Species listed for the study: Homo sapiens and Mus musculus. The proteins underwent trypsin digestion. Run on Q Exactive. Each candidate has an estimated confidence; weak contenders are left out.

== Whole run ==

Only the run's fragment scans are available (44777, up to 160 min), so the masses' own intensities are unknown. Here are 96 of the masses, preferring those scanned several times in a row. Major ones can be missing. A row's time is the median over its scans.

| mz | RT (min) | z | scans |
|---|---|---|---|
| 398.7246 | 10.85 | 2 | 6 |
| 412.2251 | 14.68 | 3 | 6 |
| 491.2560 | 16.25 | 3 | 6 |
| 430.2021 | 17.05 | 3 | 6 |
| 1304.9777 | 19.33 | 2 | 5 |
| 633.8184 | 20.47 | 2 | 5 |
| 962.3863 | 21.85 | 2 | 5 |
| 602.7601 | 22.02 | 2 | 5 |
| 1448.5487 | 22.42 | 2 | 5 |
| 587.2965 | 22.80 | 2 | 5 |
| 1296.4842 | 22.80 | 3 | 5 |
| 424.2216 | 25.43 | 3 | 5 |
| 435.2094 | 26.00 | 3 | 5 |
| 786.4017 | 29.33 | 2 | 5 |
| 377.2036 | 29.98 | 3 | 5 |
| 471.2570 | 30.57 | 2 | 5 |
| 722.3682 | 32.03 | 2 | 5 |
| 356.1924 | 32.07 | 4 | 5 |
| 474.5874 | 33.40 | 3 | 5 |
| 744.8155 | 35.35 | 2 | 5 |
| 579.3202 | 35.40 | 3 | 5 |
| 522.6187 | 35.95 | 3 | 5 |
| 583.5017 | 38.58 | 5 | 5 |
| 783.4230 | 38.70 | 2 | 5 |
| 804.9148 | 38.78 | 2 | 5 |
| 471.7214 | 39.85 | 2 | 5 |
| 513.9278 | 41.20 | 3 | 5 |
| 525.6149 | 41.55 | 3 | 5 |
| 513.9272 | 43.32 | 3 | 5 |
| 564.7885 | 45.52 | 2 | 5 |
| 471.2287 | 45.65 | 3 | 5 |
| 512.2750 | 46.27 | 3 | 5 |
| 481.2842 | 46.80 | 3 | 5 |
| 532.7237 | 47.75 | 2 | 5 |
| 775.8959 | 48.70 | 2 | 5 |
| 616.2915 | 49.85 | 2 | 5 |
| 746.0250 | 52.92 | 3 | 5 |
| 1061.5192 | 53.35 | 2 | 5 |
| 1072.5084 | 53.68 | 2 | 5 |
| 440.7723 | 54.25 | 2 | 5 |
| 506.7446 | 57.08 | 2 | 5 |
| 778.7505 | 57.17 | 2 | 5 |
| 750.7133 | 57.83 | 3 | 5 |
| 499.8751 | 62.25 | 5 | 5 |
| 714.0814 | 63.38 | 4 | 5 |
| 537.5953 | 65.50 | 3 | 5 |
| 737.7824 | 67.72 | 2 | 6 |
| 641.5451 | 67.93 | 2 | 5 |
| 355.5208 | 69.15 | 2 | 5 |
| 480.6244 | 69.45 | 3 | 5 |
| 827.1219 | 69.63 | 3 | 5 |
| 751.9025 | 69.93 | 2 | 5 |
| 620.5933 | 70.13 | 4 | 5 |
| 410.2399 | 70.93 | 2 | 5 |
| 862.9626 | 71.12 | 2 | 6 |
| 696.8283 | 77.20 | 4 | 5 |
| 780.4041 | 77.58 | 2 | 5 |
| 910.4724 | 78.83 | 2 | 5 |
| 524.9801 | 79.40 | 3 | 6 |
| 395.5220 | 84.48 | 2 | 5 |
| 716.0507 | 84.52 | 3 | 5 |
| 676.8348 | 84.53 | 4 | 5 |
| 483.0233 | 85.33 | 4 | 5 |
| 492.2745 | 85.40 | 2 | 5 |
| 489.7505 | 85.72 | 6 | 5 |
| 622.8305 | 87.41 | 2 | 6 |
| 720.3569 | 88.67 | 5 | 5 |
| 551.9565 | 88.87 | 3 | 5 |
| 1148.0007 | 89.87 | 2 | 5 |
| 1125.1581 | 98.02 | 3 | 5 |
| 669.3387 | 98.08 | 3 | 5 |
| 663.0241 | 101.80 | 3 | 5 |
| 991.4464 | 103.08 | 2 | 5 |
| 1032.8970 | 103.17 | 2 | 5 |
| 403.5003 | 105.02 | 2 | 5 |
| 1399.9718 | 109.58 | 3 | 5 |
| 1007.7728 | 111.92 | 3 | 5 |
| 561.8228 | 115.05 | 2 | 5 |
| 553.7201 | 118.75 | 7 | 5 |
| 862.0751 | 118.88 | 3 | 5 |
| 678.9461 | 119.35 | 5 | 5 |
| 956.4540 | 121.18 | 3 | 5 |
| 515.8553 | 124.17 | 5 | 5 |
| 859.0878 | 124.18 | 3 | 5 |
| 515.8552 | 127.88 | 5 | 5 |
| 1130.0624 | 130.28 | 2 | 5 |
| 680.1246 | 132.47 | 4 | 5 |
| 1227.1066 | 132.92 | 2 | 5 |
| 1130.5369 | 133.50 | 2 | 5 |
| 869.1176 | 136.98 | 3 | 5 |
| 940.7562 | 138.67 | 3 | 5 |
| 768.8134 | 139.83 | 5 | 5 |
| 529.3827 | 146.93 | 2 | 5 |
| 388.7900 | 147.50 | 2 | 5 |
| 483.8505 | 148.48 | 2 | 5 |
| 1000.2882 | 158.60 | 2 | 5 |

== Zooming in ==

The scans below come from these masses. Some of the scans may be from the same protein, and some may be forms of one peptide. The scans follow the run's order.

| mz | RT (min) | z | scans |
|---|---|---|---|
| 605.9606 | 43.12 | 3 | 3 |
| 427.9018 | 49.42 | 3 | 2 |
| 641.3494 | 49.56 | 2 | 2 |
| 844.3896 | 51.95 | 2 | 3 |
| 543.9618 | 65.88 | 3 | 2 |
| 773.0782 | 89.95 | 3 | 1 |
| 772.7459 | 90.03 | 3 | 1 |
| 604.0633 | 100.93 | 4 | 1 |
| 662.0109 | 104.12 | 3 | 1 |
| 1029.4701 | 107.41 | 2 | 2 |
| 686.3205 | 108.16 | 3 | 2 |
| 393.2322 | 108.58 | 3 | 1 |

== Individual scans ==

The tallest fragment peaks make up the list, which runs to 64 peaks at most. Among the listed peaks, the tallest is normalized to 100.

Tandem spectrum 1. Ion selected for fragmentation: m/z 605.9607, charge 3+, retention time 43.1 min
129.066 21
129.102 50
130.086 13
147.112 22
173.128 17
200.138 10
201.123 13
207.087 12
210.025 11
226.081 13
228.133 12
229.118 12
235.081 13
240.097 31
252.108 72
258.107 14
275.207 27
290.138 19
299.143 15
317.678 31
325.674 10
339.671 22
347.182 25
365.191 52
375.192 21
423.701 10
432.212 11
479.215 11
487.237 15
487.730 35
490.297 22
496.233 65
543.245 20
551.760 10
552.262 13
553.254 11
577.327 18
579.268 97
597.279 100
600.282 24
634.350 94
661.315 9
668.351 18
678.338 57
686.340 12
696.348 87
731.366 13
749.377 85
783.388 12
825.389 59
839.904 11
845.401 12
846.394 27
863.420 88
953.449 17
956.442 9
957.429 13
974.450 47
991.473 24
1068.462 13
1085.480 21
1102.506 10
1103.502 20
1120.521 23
Candidate: HNLMTVEQNN(deam)GSSQKK [99%]
Peak labels: {"129.102": "y1-18", "130.086": "y1-17", "147.112": "y1", "173.128": "int(TV-28)", "200.138": "int(NL-28)", "201.123": "int(TV)", "228.133": "int(NL)", "229.118": "int(VE)", "235.081": "b2-17", "240.097": "int(EQ-18)", "252.108": "b2", "258.107": "int(EQ)", "275.207": "y2", "290.138": "b5-18^2", "299.143": "b5^2", "317.678": "y6^2", "339.671": "b6-18^2", "347.182": "b3-18", "365.191": "b3", "375.192": "y7^2", "423.701": "y8-17^2", "432.212": "y8^2", "487.237": "y9-18^2", "487.730": "y9-17^2", "490.297": "y4", "496.233": "b4", "551.760": "y10-18^2", "552.262": "y10-18^2 M+1", "577.327": "y5", "579.268": "b5-18", "597.279": "b5", "600.282": "p-17^3", "634.350": "y6", "668.351": "a6", "678.338": "b6-18", "696.348": "b6", "731.366": "y7-18", "749.377": "y7", "825.389": "b7", "839.904": "y15^2", "845.401": "y8-18", "846.394": "y8-17", "863.420": "y8", "953.449": "b8", "974.450": "y9-17", "991.473": "y9", "1102.506": "y10-18", "1103.502": "y10-17", "1120.521": "y10"}

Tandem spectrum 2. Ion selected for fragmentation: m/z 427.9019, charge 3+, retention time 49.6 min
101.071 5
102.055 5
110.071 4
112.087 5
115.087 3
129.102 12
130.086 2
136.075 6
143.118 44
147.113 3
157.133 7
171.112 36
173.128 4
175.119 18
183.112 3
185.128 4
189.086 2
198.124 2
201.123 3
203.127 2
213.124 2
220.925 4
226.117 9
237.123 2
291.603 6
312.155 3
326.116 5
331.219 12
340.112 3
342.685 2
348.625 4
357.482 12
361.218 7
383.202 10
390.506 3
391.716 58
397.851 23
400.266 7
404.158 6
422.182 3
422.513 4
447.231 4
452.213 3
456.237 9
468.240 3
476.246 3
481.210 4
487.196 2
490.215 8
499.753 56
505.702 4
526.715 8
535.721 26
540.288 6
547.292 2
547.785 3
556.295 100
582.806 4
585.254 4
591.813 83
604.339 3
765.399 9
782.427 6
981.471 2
Candidate: VALSEPQPERR [99%]
Peak labels: {"101.071": "imm. Q", "102.055": "imm. E", "112.087": "imm. R-17", "143.118": "a2", "157.133": "int(AL-28)", "171.112": "b2", "173.128": "int(LS-28)", "175.119": "y1", "183.112": "int(LS-18)", "185.128": "int(AL)", "198.124": "int(PQ-28)", "201.123": "int(LS)", "226.117": "int(PQ)", "331.219": "y2", "383.202": "y6-17^2", "391.716": "y6^2", "447.231": "y7-18^2", "452.213": "int(EPQP)", "456.237": "y7^2", "499.753": "y8^2", "540.288": "y4-17", "547.292": "y9-18^2", "547.785": "y9-17^2", "556.295": "y9^2", "582.806": "y10-18^2", "591.813": "y10^2", "765.399": "y6-17", "782.427": "y6", "981.471": "y8-17"}

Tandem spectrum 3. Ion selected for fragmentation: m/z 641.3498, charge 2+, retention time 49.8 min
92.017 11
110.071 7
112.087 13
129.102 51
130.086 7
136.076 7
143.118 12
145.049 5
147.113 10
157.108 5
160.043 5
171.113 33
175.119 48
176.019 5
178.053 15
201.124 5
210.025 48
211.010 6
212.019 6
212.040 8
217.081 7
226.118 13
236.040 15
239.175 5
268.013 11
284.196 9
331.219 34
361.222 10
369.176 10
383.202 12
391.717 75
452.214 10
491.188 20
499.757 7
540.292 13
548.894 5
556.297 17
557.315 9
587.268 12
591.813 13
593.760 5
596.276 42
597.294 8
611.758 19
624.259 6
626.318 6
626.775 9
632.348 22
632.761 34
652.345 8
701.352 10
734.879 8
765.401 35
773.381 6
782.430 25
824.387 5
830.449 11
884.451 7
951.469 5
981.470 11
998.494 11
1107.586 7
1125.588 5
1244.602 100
Same neutral mass as scan 2, at another charge and at about the same time. The peaks in common include that scan's b2, y1, y2, y6, y6^2, y8^2, y9^2 and y10^2.
Candidate: VALSEPQPERR [99%]
Peak labels: {"112.087": "imm. R-17", "143.118": "a2", "157.108": "y1-18", "171.113": "b2", "175.119": "y1", "284.196": "b3", "331.219": "y2", "383.202": "y6-17^2", "391.717": "y6^2", "452.214": "int(EPQP)", "499.757": "y8^2", "540.292": "y4-17", "556.297": "y9^2", "557.315": "y4", "591.813": "y10^2", "632.348": "p-18^2", "765.401": "y6-17", "782.430": "y6", "951.469": "b9", "981.470": "y8-17", "998.494": "y8", "1107.586": "b10"}

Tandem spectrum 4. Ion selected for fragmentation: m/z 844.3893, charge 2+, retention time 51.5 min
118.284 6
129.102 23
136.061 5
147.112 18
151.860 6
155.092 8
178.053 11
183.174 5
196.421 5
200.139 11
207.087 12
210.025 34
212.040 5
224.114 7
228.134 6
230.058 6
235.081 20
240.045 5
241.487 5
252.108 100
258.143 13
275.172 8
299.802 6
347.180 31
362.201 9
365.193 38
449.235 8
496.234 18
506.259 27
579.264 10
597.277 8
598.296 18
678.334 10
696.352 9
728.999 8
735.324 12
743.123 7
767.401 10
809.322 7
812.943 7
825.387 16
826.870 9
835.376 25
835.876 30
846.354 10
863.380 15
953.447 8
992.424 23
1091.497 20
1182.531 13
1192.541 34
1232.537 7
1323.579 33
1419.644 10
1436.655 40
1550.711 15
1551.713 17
Compared with scan 1, the neutral mass is about 128.10 Da lighter. The peaks in common include that scan's b2, b3, b4, b5, b6, b7, b8 and y1. Shifted by that mass: scan 1's y4 to 362.201 (y3 here), y5 to 449.235 (y4 here), y6 to 506.259 (y5 here), y8 to 735.324 (y7 here), y9 to 863.380 (y8 here).
Candidate: HNLMTVEQNN(deam)GSSQK [98%]
Peak labels: {"129.102": "y1-18", "147.112": "y1", "200.139": "int(NL-28)", "224.114": "a2", "228.134": "int(NL)", "235.081": "b2-17", "252.108": "b2", "258.143": "y2-17", "275.172": "y2", "347.180": "b3-18", "362.201": "y3", "365.193": "b3", "449.235": "y4", "496.234": "b4", "506.259": "y5", "579.264": "b5-18", "597.277": "b5", "678.334": "b6-18", "696.352": "b6", "735.324": "y7", "825.387": "b7", "835.376": "p-18^2", "835.876": "p-17^2", "846.354": "y8-17", "863.380": "y8", "953.447": "b8", "992.424": "y9", "1091.497": "y10", "1182.531": "b10", "1192.541": "y11", "1323.579": "y12", "1419.644": "y13-17", "1436.655": "y13", "1550.711": "y14", "1551.713": "y14 M+1"}

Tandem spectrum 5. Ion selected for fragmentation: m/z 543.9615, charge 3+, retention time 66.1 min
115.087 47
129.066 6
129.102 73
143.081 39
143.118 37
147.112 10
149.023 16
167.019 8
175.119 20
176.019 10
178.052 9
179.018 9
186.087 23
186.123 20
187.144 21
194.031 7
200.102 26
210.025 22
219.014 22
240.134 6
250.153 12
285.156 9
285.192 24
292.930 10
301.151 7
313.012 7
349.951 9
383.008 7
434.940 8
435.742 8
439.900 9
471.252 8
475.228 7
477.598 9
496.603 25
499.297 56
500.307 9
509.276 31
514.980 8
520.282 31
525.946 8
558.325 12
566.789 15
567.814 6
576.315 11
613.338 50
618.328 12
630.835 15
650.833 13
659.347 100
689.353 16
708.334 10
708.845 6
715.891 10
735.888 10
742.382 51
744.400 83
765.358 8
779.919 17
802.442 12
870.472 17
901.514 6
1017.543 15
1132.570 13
Candidate: AAGIGKDFKENPNLR [99%]
Peak labels: {"115.087": "a2", "129.066": "int(AG)", "143.081": "b2", "175.119": "y1", "186.123": "int(GK)", "200.102": "b3", "250.153": "y4^2", "301.151": "int(GKD)", "435.742": "y7^2", "477.598": "y12^3", "496.603": "y13^3", "499.297": "y4", "509.276": "b10^2", "520.282": "y14^3", "566.789": "y9^2", "630.835": "y10^2", "650.833": "y11-17^2", "659.347": "y11^2", "715.891": "y12^2", "735.888": "y13-17^2", "742.382": "y6", "744.400": "y13^2", "779.919": "y14^2", "870.472": "y7", "1017.543": "b10", "1132.570": "y9"}

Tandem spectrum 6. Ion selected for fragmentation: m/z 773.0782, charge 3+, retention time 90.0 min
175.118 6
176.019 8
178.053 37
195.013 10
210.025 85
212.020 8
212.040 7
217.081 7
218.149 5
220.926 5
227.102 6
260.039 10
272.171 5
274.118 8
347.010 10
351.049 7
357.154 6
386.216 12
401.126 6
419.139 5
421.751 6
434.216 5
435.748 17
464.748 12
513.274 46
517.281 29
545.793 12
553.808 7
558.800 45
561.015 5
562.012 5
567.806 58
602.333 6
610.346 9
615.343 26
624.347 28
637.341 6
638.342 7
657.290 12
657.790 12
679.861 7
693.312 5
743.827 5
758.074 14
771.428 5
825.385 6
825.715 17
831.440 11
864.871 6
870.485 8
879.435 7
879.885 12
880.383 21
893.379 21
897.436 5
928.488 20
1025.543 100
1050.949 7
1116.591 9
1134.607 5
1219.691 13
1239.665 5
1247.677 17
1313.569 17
Candidate: no confident match

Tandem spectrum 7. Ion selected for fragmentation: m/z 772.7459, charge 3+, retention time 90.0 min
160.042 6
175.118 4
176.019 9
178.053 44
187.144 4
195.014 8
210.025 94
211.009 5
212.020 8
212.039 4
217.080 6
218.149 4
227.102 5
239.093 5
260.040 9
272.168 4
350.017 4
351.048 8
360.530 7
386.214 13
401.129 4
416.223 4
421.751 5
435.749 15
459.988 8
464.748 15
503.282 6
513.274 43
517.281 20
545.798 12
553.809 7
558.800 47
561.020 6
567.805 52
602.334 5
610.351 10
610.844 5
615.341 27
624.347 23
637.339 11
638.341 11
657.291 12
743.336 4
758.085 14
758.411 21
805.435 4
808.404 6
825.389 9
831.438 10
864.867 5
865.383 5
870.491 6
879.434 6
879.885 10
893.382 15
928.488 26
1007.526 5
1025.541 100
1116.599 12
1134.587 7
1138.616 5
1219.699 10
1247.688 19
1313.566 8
Candidate: not identified

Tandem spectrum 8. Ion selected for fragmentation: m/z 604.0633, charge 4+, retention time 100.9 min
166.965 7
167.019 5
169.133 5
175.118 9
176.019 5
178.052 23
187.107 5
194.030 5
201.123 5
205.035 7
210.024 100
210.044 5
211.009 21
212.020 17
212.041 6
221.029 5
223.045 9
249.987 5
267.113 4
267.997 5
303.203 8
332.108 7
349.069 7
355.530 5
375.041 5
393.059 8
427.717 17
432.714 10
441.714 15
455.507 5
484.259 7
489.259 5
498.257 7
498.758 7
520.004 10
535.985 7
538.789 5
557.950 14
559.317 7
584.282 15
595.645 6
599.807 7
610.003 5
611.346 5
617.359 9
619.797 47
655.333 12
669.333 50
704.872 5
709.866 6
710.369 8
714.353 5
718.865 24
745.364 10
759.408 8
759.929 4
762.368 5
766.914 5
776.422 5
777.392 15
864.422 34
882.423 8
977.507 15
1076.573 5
Candidate: IC(cam)RDLSHIGDAVVISC(cam)AKDGVK [99%]
Peak labels: {"201.123": "int(LS)", "303.203": "y3", "432.714": "y8^2", "441.714": "b7^2", "489.259": "y9^2", "498.257": "b8^2", "498.758": "b8^2 M+1", "538.789": "y10^2", "584.282": "b10^2", "599.807": "p-17^4", "617.359": "y6", "619.797": "b11^2", "669.333": "b12^2", "709.866": "y14^2", "710.369": "y14^2 M+1", "718.865": "b13^2", "745.364": "b6", "777.392": "y7", "864.422": "y8", "882.423": "b7", "977.507": "y9", "1076.573": "y10"}

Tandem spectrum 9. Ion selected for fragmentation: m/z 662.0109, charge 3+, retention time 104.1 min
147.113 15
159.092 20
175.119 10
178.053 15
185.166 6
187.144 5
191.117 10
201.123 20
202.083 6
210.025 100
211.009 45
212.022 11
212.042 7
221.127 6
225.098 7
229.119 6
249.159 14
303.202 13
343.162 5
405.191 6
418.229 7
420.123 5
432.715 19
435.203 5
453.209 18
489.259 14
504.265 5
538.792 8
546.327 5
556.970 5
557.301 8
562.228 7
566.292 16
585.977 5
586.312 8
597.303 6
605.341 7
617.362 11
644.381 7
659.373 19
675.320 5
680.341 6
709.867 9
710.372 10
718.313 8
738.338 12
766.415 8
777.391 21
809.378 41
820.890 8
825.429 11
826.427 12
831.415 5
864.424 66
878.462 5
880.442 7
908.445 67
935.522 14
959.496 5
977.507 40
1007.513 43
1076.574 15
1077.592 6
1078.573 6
Against scan 8, the neutral mass is about 429.21 Da lighter. Recurring here: scan 8's y7, y8, y8^2, y9, y9^2, y10, y10^2 and y14^2. Moved by the same mass, divided by the ion's charge: scan 8's b7 to 453.209 (b4 here), b11^2 to 405.191 (b8^2 here), b13^2 to 504.265 (b10^2 here).
Candidate: DLSHIGDAVVISC(cam)AKDGVK [99%]
Peak labels: {"147.113": "y1", "201.123": "a2", "225.098": "int(SH)", "229.119": "b2", "303.202": "y3", "343.162": "int(GDAV)", "405.191": "b8^2", "418.229": "y4", "432.715": "y8^2", "435.203": "b4-18", "453.209": "b4", "489.259": "y9^2", "504.265": "b10^2", "538.792": "y10^2", "546.327": "y5", "566.292": "b5", "585.977": "y17^3", "586.312": "y17^3 M+1", "617.362": "y6", "675.320": "b13-18^2", "709.867": "y14^2", "710.372": "y14^2 M+1", "738.338": "b7", "766.415": "y15^2", "777.391": "y7", "809.378": "b8", "826.427": "y16-17^2", "864.424": "y8", "878.462": "y17^2", "908.445": "b9", "959.496": "y9-18", "977.507": "y9", "1007.513": "b10", "1076.574": "y10"}

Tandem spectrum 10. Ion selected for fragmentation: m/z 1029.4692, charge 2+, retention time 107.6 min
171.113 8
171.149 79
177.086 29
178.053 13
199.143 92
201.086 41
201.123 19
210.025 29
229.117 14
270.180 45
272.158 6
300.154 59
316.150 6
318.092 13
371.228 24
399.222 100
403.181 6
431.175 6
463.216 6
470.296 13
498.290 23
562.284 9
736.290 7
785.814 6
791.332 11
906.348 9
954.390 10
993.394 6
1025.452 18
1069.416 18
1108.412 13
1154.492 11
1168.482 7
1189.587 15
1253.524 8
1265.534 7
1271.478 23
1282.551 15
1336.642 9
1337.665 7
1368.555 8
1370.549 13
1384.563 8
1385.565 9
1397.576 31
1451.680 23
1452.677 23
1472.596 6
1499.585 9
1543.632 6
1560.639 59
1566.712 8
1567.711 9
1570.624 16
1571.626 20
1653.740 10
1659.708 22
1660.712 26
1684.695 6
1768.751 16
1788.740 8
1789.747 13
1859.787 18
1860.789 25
Candidate: VVAEVYDQERFDN(deam)SDLSA [98%]
Peak labels: {"171.113": "int(VA)", "171.149": "a2", "177.086": "y2", "199.143": "b2", "201.086": "int(AE)", "201.123": "int(LS)", "229.117": "int(EV)", "270.180": "b3", "272.158": "y3-18", "300.154": "int(VAE)", "316.150": "int(SDL)", "318.092": "int(DN(deam)S)", "371.228": "a4", "399.222": "b4", "403.181": "int(SDLS)", "431.175": "int(N(deam)SDL)", "463.216": "int(AEVY)", "470.296": "a5", "498.290": "b5", "1025.452": "y9", "1154.492": "y10", "1189.587": "b10", "1265.534": "y11-17", "1282.551": "y11", "1336.642": "b11", "1397.576": "y12", "1451.680": "b12", "1452.677": "b12 M+1", "1560.639": "y13", "1566.712": "b13", "1567.711": "b13 M+1", "1653.740": "b14", "1659.708": "y14", "1660.712": "y14 M+1", "1768.751": "b15", "1788.740": "y15", "1789.747": "y15 M+1", "1859.787": "y16", "1860.789": "y16 M+1"}

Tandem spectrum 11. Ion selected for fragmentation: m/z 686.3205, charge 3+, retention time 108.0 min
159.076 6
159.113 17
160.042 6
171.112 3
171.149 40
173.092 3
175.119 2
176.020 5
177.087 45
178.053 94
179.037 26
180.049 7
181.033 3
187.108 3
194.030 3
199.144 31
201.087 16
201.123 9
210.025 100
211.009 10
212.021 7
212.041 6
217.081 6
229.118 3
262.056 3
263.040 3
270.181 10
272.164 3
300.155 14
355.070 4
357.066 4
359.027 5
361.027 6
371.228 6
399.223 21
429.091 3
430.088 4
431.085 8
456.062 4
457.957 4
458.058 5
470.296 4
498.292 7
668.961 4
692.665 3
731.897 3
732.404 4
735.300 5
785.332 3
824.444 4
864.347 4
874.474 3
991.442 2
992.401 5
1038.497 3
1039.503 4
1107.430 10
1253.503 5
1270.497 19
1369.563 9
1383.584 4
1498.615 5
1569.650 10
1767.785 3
Compared with scan 10, this peptide measures about 0.98 Da lighter. Shared peaks include scan 10's b2, b3, b4, b5 and y2. Shifted by that mass: that scan's b15 to 1767.785.
Candidate: VVAEVYDQERFDNSDLSA [90%]
Peak labels: {"159.076": "y2-18", "171.149": "a2", "177.087": "y2", "199.144": "b2", "270.181": "b3", "272.164": "y3-18", "300.155": "int(VAE)", "371.228": "a4", "399.223": "b4", "470.296": "a5", "498.292": "b5", "1767.785": "b15"}

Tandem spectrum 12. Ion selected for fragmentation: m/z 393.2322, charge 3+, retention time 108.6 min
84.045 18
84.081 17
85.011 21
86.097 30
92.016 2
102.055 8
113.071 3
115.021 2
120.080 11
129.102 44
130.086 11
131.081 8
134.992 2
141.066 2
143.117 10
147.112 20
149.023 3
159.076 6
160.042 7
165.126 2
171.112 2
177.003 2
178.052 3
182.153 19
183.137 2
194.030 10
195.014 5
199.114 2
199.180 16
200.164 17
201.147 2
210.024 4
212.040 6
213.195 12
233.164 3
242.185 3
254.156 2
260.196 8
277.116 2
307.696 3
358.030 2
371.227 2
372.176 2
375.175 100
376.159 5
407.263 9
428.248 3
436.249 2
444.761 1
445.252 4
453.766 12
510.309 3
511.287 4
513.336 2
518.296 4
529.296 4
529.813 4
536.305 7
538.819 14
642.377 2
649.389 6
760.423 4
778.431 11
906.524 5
Candidate: TGLKELEFLK [99%]
Peak labels: {"84.045": "imm. E-18", "84.081": "imm. K-17", "86.097": "imm. L/I", "102.055": "imm. E", "120.080": "imm. F", "129.102": "y1-18", "130.086": "y1-17", "131.081": "a2", "141.066": "b2-18", "147.112": "y1", "159.076": "b2", "242.185": "y2-18", "260.196": "y2", "371.227": "int(LKE)", "372.176": "int(ELE)", "407.263": "y3", "428.248": "int(GLKE)", "444.761": "y7-18^2", "445.252": "y7-17^2", "453.766": "y7^2", "510.309": "y8^2", "511.287": "b5-18", "518.296": "y4-18", "529.296": "b5", "529.813": "y9-18^2", "536.305": "y4", "538.819": "y9^2", "642.377": "b6", "649.389": "y5", "760.423": "y6-18", "778.431": "y6", "906.524": "y7"}

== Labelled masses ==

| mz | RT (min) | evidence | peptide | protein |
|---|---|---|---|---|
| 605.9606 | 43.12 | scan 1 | HNLMTVEQNN(deam)GSSQKK | PRP4K |
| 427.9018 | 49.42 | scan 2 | VALSEPQPERR | SRRT |
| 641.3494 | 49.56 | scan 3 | VALSEPQPERR | SRRT |
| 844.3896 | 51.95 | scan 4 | HNLMTVEQNN(deam)GSSQK | PRP4K |
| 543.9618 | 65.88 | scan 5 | AAGIGKDFKENPNLR | PRP4K |
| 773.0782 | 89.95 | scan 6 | no label | - |
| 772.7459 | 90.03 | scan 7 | no label | - |
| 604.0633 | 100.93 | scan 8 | IC(cam)RDLSHIGDAVVISC(cam)AKDGVK | PCNA |
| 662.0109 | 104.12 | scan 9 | DLSHIGDAVVISC(cam)AKDGVK | PCNA |
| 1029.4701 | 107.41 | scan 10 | VVAEVYDQERFDN(deam)SDLSA | PUF60 |
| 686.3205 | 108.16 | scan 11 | VVAEVYDQERFDNSDLSA | PUF60 |
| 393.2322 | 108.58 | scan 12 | TGLKELEFLK | PRP4K |

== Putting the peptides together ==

- Scans 1, 4, 5 and 12: 4 peptides of Serine/threonine-protein kinase PRP4 homolog (PRP4K, Q13523, Homo sapiens). These scans cover residues 611-626, 651-665 and 728-737 of its 1007 residues.
- Scans 8 and 9: 2 peptides of Proliferating cell nuclear antigen (PCNA, P12004, Homo sapiens). These scans cover residues 147-168 of its 261 residues.